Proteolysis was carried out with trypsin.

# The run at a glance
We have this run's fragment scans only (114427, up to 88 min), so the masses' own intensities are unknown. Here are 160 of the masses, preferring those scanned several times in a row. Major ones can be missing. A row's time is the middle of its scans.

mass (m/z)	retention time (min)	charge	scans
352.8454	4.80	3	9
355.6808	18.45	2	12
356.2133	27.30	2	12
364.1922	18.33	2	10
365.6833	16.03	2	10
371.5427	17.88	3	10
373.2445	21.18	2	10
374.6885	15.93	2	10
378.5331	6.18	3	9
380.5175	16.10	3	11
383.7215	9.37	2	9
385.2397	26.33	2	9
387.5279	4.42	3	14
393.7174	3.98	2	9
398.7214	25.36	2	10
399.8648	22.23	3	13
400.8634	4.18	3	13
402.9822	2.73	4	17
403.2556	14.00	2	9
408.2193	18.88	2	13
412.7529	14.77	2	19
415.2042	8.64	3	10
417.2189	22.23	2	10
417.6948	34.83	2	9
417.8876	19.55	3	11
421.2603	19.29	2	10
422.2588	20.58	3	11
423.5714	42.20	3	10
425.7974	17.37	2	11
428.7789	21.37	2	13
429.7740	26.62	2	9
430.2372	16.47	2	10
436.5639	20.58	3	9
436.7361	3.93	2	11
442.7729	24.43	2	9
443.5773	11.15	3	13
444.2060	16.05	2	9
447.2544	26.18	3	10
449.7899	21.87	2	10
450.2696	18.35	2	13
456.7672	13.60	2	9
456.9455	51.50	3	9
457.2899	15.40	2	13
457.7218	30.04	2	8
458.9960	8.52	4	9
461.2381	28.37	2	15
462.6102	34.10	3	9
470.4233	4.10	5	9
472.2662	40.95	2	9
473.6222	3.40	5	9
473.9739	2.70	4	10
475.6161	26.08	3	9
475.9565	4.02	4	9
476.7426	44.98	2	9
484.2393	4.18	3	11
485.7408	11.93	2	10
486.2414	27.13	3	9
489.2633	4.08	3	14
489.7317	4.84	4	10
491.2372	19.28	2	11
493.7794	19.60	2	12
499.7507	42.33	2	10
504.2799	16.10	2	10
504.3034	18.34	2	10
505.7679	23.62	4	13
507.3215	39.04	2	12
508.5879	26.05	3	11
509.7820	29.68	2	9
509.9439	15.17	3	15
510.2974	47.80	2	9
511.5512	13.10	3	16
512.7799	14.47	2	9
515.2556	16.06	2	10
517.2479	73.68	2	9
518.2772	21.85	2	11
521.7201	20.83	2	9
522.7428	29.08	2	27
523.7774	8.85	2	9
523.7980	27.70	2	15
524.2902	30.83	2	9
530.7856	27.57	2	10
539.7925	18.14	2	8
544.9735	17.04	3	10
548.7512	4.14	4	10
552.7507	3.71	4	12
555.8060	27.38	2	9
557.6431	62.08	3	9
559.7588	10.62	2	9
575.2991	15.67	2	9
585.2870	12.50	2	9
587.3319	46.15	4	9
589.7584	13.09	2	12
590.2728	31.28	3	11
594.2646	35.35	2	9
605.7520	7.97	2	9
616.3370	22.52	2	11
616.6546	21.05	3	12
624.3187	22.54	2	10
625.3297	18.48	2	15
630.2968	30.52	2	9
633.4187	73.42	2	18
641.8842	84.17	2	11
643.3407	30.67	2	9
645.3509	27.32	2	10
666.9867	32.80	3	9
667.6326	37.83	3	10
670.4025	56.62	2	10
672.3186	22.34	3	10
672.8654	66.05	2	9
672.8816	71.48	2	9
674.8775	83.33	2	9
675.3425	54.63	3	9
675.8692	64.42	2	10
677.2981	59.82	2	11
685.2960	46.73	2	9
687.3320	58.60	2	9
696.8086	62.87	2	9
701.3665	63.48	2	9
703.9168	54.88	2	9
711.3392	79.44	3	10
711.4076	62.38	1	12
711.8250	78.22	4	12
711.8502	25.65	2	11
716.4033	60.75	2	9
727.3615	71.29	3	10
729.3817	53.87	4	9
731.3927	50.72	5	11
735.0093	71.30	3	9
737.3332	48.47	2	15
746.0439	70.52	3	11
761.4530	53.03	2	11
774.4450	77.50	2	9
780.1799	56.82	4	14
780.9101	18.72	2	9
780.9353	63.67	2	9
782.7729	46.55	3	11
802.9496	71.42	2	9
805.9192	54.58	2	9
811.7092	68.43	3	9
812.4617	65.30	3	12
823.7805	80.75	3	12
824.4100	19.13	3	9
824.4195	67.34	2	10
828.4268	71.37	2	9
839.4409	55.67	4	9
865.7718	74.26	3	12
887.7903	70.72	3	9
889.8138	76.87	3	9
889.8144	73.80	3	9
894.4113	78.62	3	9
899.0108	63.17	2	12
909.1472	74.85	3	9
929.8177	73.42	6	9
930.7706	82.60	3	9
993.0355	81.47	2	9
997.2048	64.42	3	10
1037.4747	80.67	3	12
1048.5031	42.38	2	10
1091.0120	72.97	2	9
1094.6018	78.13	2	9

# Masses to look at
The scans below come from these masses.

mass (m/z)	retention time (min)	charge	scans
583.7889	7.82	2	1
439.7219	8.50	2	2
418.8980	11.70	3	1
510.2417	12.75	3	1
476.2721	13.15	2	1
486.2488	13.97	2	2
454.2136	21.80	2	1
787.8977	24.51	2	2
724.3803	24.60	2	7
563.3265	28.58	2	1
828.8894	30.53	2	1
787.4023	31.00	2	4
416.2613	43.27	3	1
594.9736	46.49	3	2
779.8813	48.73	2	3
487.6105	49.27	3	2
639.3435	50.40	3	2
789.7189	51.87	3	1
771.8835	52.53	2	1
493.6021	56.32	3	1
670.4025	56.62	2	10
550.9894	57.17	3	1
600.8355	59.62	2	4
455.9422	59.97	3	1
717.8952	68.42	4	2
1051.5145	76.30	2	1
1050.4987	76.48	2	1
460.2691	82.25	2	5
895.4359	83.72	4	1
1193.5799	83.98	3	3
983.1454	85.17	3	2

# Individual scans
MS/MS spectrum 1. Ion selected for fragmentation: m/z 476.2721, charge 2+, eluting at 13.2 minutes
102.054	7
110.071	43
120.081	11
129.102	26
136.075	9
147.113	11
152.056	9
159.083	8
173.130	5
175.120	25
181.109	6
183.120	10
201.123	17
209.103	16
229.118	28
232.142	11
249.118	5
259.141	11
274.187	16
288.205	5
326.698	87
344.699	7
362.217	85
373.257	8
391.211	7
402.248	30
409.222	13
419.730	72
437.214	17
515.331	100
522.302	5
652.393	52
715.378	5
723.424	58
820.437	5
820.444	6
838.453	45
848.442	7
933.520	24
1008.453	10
Putative IDs:
- LDAHLNLR [very strong, 99%]
Identified fragments: 175.120 is y1; 288.205 is y2; 402.248 is y3; 515.331 is y4; 652.393 is y5; 326.698 is y5 2+; 723.424 is y6; 362.217 is y6 2+; 838.453 is y7; 419.730 is y7 2+; 229.118 is b2; 437.214 is b4; 820.444 is y7-H2O; 201.123 is a2; 409.222 is a4; 181.109 is int(AH-CO); 209.103 is int(AH); 110.071 is Imm-H

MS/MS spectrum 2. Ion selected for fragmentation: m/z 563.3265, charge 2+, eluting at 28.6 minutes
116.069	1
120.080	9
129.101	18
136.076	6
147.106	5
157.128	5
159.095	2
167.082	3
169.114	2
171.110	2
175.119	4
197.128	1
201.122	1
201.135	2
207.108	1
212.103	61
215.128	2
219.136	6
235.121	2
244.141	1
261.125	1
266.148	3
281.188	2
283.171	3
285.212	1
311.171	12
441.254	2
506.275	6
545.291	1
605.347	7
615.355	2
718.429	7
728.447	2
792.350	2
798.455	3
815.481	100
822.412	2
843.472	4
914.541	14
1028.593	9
Putative IDs:
- PNVPIVMVTR [very strong, 99%]
Identified fragments: 175.119 is y1; 506.275 is y4; 605.347 is y5; 718.429 is y6; 815.481 is y7; 914.541 is y8; 1028.593 is y9; 212.103 is b2; 311.171 is b3; 798.455 is y7-NH3; 197.128 is int(VP); 201.122 is int(VT); 441.254 is int(PIVM)

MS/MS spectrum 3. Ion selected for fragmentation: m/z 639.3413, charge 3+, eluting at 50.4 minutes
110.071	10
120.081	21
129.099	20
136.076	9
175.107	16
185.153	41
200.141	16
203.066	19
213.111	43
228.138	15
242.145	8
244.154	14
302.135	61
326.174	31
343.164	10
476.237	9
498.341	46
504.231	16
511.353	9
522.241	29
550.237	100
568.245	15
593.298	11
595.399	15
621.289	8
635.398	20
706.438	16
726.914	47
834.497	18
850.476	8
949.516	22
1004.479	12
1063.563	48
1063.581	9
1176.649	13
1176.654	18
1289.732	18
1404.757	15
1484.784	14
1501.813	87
Putative IDs:
- SDVIPDLLNDQAHPILR [strong, 90%]
Identified fragments: 498.341 is y4; 635.398 is y5; 706.438 is y6; 834.497 is y7; 949.516 is y8; 1063.563 is y9; 1176.649 is y10; 1289.732 is y11; 1404.757 is y12; 1501.813 is y13; 203.066 is b2; 302.135 is b3; 1484.784 is y13-NH3; 343.164 is int(LND); 110.071 is Imm-H

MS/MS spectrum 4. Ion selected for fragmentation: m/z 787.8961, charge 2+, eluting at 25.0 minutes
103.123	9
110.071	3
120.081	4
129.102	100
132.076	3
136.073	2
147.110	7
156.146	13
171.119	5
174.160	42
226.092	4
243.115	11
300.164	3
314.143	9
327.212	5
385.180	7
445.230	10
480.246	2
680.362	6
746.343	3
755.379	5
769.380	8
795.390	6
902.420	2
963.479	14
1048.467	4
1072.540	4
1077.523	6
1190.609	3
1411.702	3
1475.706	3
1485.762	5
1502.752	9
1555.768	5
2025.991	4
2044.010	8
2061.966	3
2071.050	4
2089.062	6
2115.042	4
Putative IDs:
- NQAAINPAN(deam)TVFDAK [very strong, 99%]
Identified fragments: 147.110 is y1; 480.246 is y4; 680.362 is y6; 795.390 is y7; 963.479 is y9; 1077.523 is y10; 1190.609 is y11; 314.143 is b3; 385.180 is b4; 129.102 is y1-H2O; 120.081 is Imm-F

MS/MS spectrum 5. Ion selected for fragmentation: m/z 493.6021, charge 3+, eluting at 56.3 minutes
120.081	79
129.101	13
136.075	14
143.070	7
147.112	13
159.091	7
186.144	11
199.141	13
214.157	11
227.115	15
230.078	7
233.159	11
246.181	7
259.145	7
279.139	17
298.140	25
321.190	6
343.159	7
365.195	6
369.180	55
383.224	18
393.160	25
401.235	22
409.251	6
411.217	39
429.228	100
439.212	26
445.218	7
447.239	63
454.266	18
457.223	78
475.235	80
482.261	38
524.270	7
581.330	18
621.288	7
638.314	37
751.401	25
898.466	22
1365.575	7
Putative IDs:
- PEAAIVFINDYVK [very strong, 99%]
Identified fragments: 147.112 is y1; 246.181 is y2; 409.251 is y3; 524.270 is y4; 638.314 is y5; 751.401 is y6; 898.466 is y7; 298.140 is b3; 369.180 is b4; 482.261 is b5; 581.330 is b6; 129.101 is y1-H2O; 621.288 is y5-NH3; 454.266 is a5; 343.159 is int(IND); 120.081 is Imm-F; 136.075 is Imm-Y

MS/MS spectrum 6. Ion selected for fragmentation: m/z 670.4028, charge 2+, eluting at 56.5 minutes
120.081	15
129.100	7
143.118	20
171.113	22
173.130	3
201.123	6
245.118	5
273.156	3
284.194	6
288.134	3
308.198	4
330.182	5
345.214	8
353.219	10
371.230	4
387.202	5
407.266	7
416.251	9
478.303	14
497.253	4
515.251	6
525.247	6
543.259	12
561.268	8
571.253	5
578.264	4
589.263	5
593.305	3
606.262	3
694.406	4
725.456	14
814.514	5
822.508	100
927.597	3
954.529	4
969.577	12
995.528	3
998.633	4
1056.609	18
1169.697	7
Putative IDs:
- AVLSFPPLVAPTK [very strong, 99%]
Identified fragments: 345.214 is y3; 416.251 is y4; 725.456 is y7; 822.508 is y8; 969.577 is y9; 1056.609 is y10; 1169.697 is y11; 171.113 is b2; 284.194 is b3; 371.230 is b4; 353.219 is b4-H2O; 143.118 is a2; 173.130 is int(LS-CO); 201.123 is int(LS); 308.198 is int(PPL); 407.266 is int(PPLV); 478.303 is int(PPLVA); 120.081 is Imm-F

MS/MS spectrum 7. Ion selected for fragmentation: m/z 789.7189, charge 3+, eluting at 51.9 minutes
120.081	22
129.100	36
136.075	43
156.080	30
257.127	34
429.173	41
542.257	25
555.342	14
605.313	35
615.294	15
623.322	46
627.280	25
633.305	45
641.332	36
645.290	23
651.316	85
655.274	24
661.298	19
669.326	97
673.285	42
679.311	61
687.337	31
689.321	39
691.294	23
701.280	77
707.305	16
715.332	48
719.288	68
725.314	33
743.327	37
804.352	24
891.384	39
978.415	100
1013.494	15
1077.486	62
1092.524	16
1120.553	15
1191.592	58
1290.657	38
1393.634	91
Putative IDs:
- LKDVVGYTEDAVVSSDFLGDTH [very strong, 99%]
Identified fragments: 257.127 is y2; 429.173 is y4; 542.257 is y5; 689.321 is y6; 804.352 is y7; 891.384 is y8; 978.415 is y9; 1077.486 is y10; 1120.553 is b10; 1191.592 is b11; 1290.657 is b12; 615.294 is y12-H2O 2+; 120.081 is Imm-F; 136.075 is Imm-Y

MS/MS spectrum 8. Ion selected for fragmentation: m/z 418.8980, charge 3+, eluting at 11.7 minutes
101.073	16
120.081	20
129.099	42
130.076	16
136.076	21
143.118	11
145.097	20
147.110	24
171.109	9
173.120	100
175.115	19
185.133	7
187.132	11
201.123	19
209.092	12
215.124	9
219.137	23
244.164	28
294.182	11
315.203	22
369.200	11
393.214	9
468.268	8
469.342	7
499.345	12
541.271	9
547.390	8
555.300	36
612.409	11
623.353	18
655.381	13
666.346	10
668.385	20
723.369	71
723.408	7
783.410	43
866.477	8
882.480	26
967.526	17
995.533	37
Putative IDs:
- TVTAVDISVHGR [very strong, 99%]
Identified fragments: 369.200 is y3; 468.268 is y4; 555.300 is y5; 668.385 is y6; 783.410 is y7; 882.480 is y8; 201.123 is b2

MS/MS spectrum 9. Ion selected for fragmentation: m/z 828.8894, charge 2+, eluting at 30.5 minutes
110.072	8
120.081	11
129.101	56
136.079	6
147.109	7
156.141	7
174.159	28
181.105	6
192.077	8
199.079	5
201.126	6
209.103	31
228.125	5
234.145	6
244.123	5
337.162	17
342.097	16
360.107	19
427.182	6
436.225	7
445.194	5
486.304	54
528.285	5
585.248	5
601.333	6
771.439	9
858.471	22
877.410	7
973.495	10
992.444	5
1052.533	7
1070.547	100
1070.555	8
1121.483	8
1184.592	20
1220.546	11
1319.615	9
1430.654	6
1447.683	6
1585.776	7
Putative IDs:
- EDDLNPDSGLDPTIR [very strong, 99%]
Identified fragments: 486.304 is y4; 601.333 is y5; 771.439 is y7; 858.471 is y8; 973.495 is y9; 1070.547 is y10; 1184.592 is y11; 360.107 is b3; 1052.533 is y10-H2O; 342.097 is b3-H2O

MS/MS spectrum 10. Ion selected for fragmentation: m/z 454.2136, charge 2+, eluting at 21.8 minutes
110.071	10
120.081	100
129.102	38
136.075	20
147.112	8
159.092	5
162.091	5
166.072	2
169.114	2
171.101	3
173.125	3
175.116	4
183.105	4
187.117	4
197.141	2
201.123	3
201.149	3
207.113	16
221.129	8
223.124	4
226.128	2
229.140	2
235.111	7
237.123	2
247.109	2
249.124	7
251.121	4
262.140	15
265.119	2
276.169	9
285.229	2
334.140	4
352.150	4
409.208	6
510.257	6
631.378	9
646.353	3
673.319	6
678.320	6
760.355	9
Putative IDs:
- FSYTFKD [very strong, 98%]
Identified fragments: 262.140 is y2; 409.208 is y3; 510.257 is y4; 673.319 is y5; 760.355 is y6; 235.111 is b2; 207.113 is a2; 221.129 is int(TF-CO); 237.123 is int(YT-CO); 247.109 is int(YT-H2O); 249.124 is int(TF); 265.119 is int(YT); 276.169 is int(FK); 334.140 is int(SYT-H2O); 352.150 is int(SYT); 120.081 is Imm-F; 136.075 is Imm-Y

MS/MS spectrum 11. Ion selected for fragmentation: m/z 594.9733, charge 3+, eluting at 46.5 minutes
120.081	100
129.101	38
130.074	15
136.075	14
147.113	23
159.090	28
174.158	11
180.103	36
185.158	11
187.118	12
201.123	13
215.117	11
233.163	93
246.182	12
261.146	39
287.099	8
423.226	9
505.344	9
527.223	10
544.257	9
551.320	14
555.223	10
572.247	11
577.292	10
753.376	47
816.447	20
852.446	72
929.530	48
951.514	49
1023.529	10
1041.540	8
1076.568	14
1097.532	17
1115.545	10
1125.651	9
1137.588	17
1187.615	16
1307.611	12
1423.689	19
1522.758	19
Putative IDs:
- FIVDGNWVVSDKFEK [very strong, 99%]
Identified fragments: 147.113 is y1; 423.226 is y3; 551.320 is y4; 753.376 is y6; 852.446 is y7; 951.514 is y8; 1137.588 is y9; 1423.689 is y12; 1522.758 is y13; 129.101 is y1-H2O; 233.163 is a2; 287.099 is int(DGN); 120.081 is Imm-F; 159.090 is Imm-W

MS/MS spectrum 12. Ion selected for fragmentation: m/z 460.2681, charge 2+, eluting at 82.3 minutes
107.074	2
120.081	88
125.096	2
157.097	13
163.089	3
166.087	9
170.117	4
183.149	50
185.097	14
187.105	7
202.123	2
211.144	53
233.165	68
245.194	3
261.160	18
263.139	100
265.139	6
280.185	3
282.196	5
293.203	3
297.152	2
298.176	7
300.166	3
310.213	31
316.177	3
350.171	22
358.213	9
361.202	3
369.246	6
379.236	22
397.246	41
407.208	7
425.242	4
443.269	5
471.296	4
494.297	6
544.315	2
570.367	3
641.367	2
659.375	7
Putative IDs:
- FLPIVSPF [very strong, 99%]
Identified fragments: 166.087 is y1; 263.139 is y2; 350.171 is y3; 659.375 is y6; 261.160 is b2; 358.213 is b3; 471.296 is b4; 570.367 is b5; 544.315 is y5-H2O; 641.367 is y6-H2O; 233.165 is a2; 183.149 is int(LP-CO); 211.144 is int(LP); 310.213 is int(PIV); 397.246 is int(PIVS); 494.297 is int(PIVSP); 120.081 is Imm-F

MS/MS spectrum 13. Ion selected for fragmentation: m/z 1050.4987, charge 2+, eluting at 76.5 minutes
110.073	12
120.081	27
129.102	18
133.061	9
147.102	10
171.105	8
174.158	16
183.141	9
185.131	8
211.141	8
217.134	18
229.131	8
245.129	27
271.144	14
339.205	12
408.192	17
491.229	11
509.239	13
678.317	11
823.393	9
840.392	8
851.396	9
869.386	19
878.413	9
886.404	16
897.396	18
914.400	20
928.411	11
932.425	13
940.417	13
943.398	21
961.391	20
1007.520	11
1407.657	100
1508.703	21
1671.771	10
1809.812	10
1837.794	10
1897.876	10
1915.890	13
Putative IDs:
- LAPFYTPLQEFDESWTR [strong, 85%]
Identified fragments: 678.317 is y5; 940.417 is y7; 1407.657 is y11; 1508.703 is y12; 1671.771 is y13; 1915.890 is y15; 185.131 is b2; 1897.876 is y15-H2O; 339.205 is int(PLQ); 408.192 is int(PFY); 509.239 is int(PFYT); 120.081 is Imm-F

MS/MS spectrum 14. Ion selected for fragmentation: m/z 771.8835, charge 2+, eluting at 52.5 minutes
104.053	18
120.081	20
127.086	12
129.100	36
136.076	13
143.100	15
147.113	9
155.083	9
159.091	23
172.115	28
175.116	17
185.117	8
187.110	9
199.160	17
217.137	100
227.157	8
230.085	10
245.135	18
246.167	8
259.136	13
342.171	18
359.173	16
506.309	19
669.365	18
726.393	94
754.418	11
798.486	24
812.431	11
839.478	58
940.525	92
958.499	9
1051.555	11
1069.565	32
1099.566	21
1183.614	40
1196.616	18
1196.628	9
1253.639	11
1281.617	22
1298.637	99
Putative IDs:
- MIDNETLGYFIAR [very strong, 99%]
Identified fragments: 175.116 is y1; 506.309 is y4; 669.365 is y5; 726.393 is y6; 839.478 is y7; 940.525 is y8; 1069.565 is y9; 1183.614 is y10; 1298.637 is y11; 245.135 is b2; 1051.555 is y9-H2O; 1281.617 is y11-NH3; 217.137 is a2; 104.053 is Imm-M; 120.081 is Imm-F; 136.076 is Imm-Y

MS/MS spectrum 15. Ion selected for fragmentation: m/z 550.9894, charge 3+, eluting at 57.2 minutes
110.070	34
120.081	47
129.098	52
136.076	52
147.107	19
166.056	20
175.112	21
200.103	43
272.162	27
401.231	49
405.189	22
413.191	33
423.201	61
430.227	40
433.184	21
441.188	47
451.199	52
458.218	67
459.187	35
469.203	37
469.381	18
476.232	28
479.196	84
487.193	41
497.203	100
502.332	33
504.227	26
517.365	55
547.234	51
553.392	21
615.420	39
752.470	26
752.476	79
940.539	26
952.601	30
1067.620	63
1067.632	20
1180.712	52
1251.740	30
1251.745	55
Putative IDs:
- AQSIALDSIHILLTR [very strong, 99%]
Identified fragments: 502.332 is y4; 615.420 is y5; 752.476 is y6; 952.601 is y8; 1067.620 is y9; 1180.712 is y10; 1251.740 is y11; 200.103 is b2; 272.162 is int(SIA); 110.070 is Imm-H

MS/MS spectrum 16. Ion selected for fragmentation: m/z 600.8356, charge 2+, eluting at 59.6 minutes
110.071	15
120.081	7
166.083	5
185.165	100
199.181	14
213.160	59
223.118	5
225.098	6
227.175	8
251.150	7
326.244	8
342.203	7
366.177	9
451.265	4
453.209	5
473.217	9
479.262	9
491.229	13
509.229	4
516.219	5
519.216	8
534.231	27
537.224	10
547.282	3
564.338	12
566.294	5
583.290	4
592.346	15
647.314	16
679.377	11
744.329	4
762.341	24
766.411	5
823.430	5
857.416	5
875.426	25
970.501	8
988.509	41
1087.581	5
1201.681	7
Putative IDs:
- LVLLDLHSSGF [very strong, 99%]
Identified fragments: 534.231 is y5; 647.314 is y6; 762.341 is y7; 875.426 is y8; 988.509 is y9; 1087.581 is y10; 213.160 is b2; 326.244 is b3; 516.219 is y5-H2O; 744.329 is y7-H2O; 857.416 is y8-H2O; 970.501 is y9-H2O; 185.165 is a2; 199.181 is int(LL-CO); 225.098 is int(HS); 227.175 is int(LL); 251.150 is int(LH); 342.203 is int(LLD); 366.177 is int(DLH); 453.209 is int(DLHS); 479.262 is int(LDLH); 110.071 is Imm-H; 120.081 is Imm-F

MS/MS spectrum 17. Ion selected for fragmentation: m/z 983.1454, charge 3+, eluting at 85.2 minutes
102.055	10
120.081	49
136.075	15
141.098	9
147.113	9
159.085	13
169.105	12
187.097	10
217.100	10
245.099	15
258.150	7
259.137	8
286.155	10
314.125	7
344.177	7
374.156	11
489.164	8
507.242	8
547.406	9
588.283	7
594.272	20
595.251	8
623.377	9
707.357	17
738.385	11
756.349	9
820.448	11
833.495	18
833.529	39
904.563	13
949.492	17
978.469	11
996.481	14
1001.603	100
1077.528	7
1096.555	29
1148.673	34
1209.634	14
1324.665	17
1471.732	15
Putative IDs:
- VWTADFLYVDEEDSEFPAPLYTIVK [strong, 90%]
Identified fragments: 147.113 is y1; 623.377 is y5; 1001.603 is y9; 1148.673 is y10; 286.155 is b2; 996.481 is b8; 978.469 is b8-H2O; 102.055 is Imm-E; 120.081 is Imm-F; 136.075 is Imm-Y

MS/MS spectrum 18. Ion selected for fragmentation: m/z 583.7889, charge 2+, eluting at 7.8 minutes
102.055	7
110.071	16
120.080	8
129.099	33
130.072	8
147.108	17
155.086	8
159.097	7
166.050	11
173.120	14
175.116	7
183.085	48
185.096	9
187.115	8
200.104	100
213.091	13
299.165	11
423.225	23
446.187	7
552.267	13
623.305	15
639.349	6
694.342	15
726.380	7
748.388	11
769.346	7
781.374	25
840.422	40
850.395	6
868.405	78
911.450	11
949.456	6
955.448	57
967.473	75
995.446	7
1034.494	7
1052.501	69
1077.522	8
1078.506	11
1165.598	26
Putative IDs:
- AQVSSAAEFEK [very strong, 99%]
Identified fragments: 423.225 is y3; 552.267 is y4; 623.305 is y5; 694.342 is y6; 781.374 is y7; 868.405 is y8; 967.473 is y9; 200.104 is b2; 850.395 is y8-H2O; 949.456 is y9-H2O; 1077.522 is y10-H2O; 1078.506 is y10-NH3; 102.055 is Imm-E; 120.080 is Imm-F

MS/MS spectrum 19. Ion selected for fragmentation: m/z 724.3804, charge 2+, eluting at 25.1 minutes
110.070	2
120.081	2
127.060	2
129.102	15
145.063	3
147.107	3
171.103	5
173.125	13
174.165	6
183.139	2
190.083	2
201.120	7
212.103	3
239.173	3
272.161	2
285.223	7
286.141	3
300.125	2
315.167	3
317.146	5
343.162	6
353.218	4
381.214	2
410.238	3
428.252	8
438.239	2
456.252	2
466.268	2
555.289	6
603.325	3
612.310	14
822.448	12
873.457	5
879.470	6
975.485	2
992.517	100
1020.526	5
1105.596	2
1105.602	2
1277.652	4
Putative IDs:
- LGDGLFRNTVNEI [very strong, 99%]
Identified fragments: 992.517 is y8; 1105.602 is y9; 1277.652 is y11; 286.141 is b3; 343.162 is b4; 456.252 is b5; 873.457 is b8; 975.485 is y8-NH3; 438.239 is b5-H2O; 315.167 is a4; 428.252 is a5; 120.081 is Imm-F

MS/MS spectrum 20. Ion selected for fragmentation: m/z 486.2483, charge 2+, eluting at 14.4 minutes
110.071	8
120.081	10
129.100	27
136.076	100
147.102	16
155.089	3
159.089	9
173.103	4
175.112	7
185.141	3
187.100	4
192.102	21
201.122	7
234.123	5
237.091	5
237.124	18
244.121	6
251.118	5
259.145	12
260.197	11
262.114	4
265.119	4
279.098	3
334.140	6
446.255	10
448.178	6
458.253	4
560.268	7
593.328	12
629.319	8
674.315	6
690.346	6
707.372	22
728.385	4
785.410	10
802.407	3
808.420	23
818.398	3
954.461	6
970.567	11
Putative IDs:
- YTNFGEIK [very strong, 99%]
Identified fragments: 260.197 is y2; 593.328 is y5; 707.372 is y6; 808.420 is y7; 265.119 is b2; 690.346 is y6-NH3; 237.124 is a2; 334.140 is int(FGE); 120.081 is Imm-F; 136.076 is Imm-Y

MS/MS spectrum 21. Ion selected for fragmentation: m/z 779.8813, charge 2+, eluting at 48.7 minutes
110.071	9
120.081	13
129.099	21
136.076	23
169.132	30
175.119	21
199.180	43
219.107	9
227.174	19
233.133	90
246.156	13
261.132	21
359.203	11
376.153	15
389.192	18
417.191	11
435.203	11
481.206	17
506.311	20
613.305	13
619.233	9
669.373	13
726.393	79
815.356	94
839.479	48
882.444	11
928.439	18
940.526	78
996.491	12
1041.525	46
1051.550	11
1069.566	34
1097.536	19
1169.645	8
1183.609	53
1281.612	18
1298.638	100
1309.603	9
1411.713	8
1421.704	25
Relative to scan 14, the neutral mass is about 16.00 Da heavier. Shared peaks include that scan's y4, y5, y6, y7, y8, y9, y10 and y11.
Putative IDs:
- M(ox)IDNETLGYFIAR [very strong, 99%]
Identified fragments: 175.119 is y1; 246.156 is y2; 506.311 is y4; 669.373 is y5; 726.393 is y6; 839.479 is y7; 940.526 is y8; 1069.566 is y9; 1183.609 is y10; 1298.638 is y11; 1411.713 is y12; 376.153 is b3; 619.233 is b5; 1051.550 is y9-H2O; 1281.612 is y11-NH3; 815.356 is b7-H2O; 233.133 is a2; 120.081 is Imm-F; 136.076 is Imm-Y

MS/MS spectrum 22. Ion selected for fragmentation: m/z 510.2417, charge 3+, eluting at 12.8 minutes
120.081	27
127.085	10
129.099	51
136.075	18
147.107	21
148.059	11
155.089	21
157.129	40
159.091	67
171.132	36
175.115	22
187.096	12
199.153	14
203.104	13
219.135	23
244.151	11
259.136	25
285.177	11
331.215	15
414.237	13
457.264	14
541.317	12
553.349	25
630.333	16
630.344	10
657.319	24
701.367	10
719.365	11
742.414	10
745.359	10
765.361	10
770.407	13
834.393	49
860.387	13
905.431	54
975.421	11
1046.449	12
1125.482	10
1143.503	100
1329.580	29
Putative IDs:
- VVWPADDDSPDRR at M+1 [strong, 90%]
Identified fragments: 630.333 is y5; 745.359 is y6; 860.387 is y7; 975.421 is y8; 1046.449 is y9; 1143.503 is y10; 1329.580 is y11; 1125.482 is y10-H2O; 765.361 is b7-H2O; 159.091 is Imm-W

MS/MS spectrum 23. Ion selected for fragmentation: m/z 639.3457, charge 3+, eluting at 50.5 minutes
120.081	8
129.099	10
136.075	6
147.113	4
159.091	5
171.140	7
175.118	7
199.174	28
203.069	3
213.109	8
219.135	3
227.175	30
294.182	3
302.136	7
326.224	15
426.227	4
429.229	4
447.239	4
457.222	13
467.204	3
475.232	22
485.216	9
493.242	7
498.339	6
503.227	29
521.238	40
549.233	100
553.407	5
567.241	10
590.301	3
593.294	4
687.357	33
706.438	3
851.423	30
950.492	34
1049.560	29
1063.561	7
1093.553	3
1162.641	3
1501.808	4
Same precursor as scan 3 and at about the same time. Shared peaks include that scan's b2, b3, y4, y6, y9 and y13.
Putative IDs:
- SDVIPDLLNDQAHPILR [strong, 90%]
Identified fragments: 175.118 is y1; 498.339 is y4; 706.438 is y6; 1063.561 is y9; 1501.808 is y13; 203.069 is b2; 302.136 is b3; 950.492 is b9-NH3

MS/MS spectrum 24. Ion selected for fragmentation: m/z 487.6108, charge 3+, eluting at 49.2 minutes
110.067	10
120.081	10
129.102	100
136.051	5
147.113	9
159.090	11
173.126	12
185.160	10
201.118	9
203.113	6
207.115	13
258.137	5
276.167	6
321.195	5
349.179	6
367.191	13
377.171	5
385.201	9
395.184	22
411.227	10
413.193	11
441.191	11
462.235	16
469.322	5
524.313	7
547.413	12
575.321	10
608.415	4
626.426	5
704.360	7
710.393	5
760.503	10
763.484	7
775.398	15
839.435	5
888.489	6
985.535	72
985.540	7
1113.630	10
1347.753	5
Putative IDs:
- ISFKPIAEIWEK [very strong, 99%]
Identified fragments: 147.113 is y1; 462.235 is y3; 575.321 is y4; 704.360 is y5; 775.398 is y6; 888.489 is y7; 985.535 is y8; 1113.630 is y9; 129.102 is y1-H2O; 173.126 is a2; 411.227 is int(PIAE); 120.081 is Imm-F; 159.090 is Imm-W

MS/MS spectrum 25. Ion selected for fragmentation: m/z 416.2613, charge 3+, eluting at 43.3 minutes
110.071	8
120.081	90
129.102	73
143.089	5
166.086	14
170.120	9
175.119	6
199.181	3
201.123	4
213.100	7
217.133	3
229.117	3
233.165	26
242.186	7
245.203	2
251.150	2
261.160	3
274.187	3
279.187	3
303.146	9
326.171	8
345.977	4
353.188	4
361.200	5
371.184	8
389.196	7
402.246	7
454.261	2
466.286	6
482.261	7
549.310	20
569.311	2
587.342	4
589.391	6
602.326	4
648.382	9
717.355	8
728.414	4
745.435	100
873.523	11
Putative IDs:
- FILKPVFQVR [very strong, 99%]
Identified fragments: 175.119 is y1; 274.187 is y2; 402.246 is y3; 549.310 is y4; 648.382 is y5; 745.435 is y6; 873.523 is y7; 261.160 is b2; 728.414 is y6-NH3; 233.165 is a2; 242.186 is int(LK); 120.081 is Imm-F

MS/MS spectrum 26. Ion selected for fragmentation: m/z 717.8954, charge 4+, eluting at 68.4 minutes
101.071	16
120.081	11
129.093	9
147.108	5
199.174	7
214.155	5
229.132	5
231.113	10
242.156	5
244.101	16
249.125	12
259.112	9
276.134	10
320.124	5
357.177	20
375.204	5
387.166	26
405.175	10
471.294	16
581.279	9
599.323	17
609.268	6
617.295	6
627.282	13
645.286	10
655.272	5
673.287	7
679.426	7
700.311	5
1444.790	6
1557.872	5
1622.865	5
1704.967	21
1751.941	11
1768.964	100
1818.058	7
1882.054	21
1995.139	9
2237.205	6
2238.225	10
Putative IDs:
- EFQIIDQLLPNLKDEVM(ox)NIKPVQK [strong, 90%]
Identified fragments: 471.294 is y4; 1444.790 is y12; 1557.872 is y13; 1768.964 is y15; 1882.054 is y16; 1995.139 is y17; 2238.225 is y19; 405.175 is b3; 1704.967 is y15-CH4SO; 1751.941 is y15-NH3; 1818.058 is y16-CH4SO; 259.112 is b2-H2O; 387.166 is b3-H2O; 249.125 is a2; 276.134 is int(FQ); 357.177 is int(IDQ); 101.071 is Imm-Q; 120.081 is Imm-F

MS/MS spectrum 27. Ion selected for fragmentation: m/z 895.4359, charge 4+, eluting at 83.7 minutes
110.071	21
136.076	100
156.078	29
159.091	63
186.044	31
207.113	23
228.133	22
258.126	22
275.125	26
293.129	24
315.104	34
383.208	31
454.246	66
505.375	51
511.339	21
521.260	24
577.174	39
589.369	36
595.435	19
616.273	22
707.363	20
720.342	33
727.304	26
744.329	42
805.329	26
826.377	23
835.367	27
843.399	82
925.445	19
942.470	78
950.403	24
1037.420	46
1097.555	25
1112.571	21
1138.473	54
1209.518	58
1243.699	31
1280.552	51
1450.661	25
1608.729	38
Putative IDs:
- VQDWTNVVVAYEPVWAIGTGLAATSDDAQDIHH [very strong, 99%]
Identified fragments: 156.078 is y1; 136.076 is y3 3+; 720.342 is y6; 835.367 is y7; 950.403 is y8; 1037.420 is y9; 1138.473 is y10; 1209.518 is y11; 1280.552 is y12; 1450.661 is y14; 1608.729 is y16; 228.133 is b2; 744.329 is b6; 843.399 is b7; 942.470 is b8; 1112.571 is b10; 275.125 is y2-H2O; 727.304 is b6-NH3; 826.377 is b7-NH3; 925.445 is b8-NH3; 258.126 is int(WA); 383.208 is int(PVW); 454.246 is int(PVWA); 110.071 is Imm-H; 159.091 is Imm-W

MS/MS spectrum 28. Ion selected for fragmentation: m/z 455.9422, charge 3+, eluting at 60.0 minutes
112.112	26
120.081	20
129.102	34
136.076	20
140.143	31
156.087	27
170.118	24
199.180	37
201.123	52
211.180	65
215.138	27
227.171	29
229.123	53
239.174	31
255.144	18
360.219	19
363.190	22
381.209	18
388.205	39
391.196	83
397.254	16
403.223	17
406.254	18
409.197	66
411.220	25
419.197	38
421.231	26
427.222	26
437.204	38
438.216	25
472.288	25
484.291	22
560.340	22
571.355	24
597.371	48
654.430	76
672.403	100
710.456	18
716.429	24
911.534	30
Putative IDs:
- VELLNSLLSHLK [strong, 90%]
Identified fragments: 397.254 is y3; 484.291 is y4; 597.371 is y5; 710.456 is y6; 911.534 is y8; 129.102 is y1-H2O; 560.340 is y10-H2O 2+; 201.123 is a2

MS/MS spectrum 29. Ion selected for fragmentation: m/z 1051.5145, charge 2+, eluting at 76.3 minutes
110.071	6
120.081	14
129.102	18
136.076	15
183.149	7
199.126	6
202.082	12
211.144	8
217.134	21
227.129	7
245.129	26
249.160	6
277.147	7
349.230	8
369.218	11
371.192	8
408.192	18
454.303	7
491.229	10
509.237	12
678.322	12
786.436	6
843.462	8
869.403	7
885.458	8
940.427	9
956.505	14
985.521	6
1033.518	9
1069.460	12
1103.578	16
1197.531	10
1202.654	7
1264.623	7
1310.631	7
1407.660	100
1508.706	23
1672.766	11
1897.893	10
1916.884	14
Putative IDs:
- LAPFYTPLQEFDESWTR at M+2 [strong, 90%]
Identified fragments: 678.322 is y5; 940.427 is y7; 1069.460 is y8; 1197.531 is y9; 1407.660 is y11; 1508.706 is y12; 1897.893 is y15-H2O; 371.192 is int(LQE); 408.192 is int(PFY); 120.081 is Imm-F; 136.076 is Imm-Y

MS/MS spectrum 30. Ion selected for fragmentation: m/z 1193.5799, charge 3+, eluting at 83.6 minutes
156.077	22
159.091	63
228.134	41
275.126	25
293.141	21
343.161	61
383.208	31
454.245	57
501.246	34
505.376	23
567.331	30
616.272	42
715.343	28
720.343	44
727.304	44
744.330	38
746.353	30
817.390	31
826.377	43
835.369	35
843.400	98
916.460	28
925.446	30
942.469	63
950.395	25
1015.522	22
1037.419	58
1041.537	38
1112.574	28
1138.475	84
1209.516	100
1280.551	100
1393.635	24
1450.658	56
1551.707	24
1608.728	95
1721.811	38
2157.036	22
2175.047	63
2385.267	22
The same neutral mass as scan 27, at another charge and at about the same time. Shared peaks include that scan's y7, y8, y9, y10, y11, y12, y14 and y16.
Putative IDs:
- VQDWTNVVVAYEPVWAIGTGLAATSDDAQDIHH [very strong, 99%]
Identified fragments: 156.077 is y1; 720.343 is y6; 835.369 is y7; 950.395 is y8; 1037.419 is y9; 1138.475 is y10; 1209.516 is y11; 1280.551 is y12; 1393.635 is y13; 1450.658 is y14; 1551.707 is y15; 1608.728 is y16; 1721.811 is y17; 2175.047 is y21; 228.134 is b2; 343.161 is b3; 744.330 is b6; 843.400 is b7; 942.469 is b8; 1041.537 is b9; 1112.574 is b10; 275.126 is y2-H2O; 2157.036 is y21-H2O; 727.304 is b6-NH3; 826.377 is b7-NH3; 925.446 is b8-NH3; 383.208 is int(PVW); 454.245 is int(PVWA); 501.246 is int(WTNV); 567.331 is int(PVWAI); 159.091 is Imm-W

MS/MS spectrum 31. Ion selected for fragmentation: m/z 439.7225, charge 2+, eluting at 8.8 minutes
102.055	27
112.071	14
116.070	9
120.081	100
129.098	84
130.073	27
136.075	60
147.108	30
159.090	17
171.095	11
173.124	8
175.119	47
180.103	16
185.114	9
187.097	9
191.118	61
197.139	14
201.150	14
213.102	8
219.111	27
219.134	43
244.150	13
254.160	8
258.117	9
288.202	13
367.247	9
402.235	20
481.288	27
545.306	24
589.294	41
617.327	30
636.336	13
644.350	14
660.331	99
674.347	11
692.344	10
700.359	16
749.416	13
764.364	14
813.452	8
Putative IDs:
- AFAGEIDR [strong, 90%]
Identified fragments: 175.119 is y1; 660.331 is y6; 219.111 is b2; 589.294 is b6; 191.118 is a2; 102.055 is Imm-E; 120.081 is Imm-F

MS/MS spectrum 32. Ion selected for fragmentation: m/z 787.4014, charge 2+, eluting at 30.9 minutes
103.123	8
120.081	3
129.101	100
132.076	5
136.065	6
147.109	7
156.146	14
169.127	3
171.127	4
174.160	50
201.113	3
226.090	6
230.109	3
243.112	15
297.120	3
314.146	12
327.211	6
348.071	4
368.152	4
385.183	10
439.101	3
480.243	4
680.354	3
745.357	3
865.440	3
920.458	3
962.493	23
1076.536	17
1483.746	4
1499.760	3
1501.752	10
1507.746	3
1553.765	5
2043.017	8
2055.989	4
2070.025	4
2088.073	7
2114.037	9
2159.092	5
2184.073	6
Against scan 4, this peptide measures about 0.99 Da lighter. Recurring here: scan 4's b3, b4, y4 and y6. Moved by the same mass: that scan's y9 to 962.493, y10 to 1076.536.
Putative IDs:
- NQAAINPANTVFDAK [very strong, 99%]
Identified fragments: 480.243 is y4; 680.354 is y6; 865.440 is y8; 962.493 is y9; 1076.536 is y10; 314.146 is b3; 385.183 is b4; 129.101 is y1-H2O; 297.120 is b3-NH3; 368.152 is b4-NH3; 120.081 is Imm-F

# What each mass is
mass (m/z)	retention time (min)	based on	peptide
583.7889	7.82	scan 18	AQVSSAAEFEK
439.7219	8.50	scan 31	AFAGEIDR
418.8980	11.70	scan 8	TVTAVDISVHGR
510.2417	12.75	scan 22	VVWPADDDSPDRR at M+1
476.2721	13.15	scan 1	LDAHLNLR
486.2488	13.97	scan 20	YTNFGEIK
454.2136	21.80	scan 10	FSYTFKD
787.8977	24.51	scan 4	NQAAINPAN(deam)TVFDAK
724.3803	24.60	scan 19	LGDGLFRNTVNEI
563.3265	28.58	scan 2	PNVPIVMVTR
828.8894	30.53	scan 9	EDDLNPDSGLDPTIR
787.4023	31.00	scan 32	NQAAINPANTVFDAK
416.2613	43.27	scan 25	FILKPVFQVR
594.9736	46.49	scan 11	FIVDGNWVVSDKFEK
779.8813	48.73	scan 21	M(ox)IDNETLGYFIAR
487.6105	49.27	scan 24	ISFKPIAEIWEK
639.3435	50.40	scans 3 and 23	SDVIPDLLNDQAHPILR
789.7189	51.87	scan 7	LKDVVGYTEDAVVSSDFLGDTH
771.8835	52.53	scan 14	MIDNETLGYFIAR
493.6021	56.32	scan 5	PEAAIVFINDYVK
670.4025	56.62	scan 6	AVLSFPPLVAPTK
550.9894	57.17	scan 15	AQSIALDSIHILLTR
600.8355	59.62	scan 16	LVLLDLHSSGF
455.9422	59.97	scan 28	VELLNSLLSHLK
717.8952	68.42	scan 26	EFQIIDQLLPNLKDEVM(ox)NIKPVQK
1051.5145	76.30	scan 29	LAPFYTPLQEFDESWTR at M+2
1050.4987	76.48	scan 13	LAPFYTPLQEFDESWTR
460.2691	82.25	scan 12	FLPIVSPF
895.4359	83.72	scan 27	VQDWTNVVVAYEPVWAIGTGLAATSDDAQDIHH
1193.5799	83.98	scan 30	VQDWTNVVVAYEPVWAIGTGLAATSDDAQDIHH
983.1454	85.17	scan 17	VWTADFLYVDEEDSEFPAPLYTIVK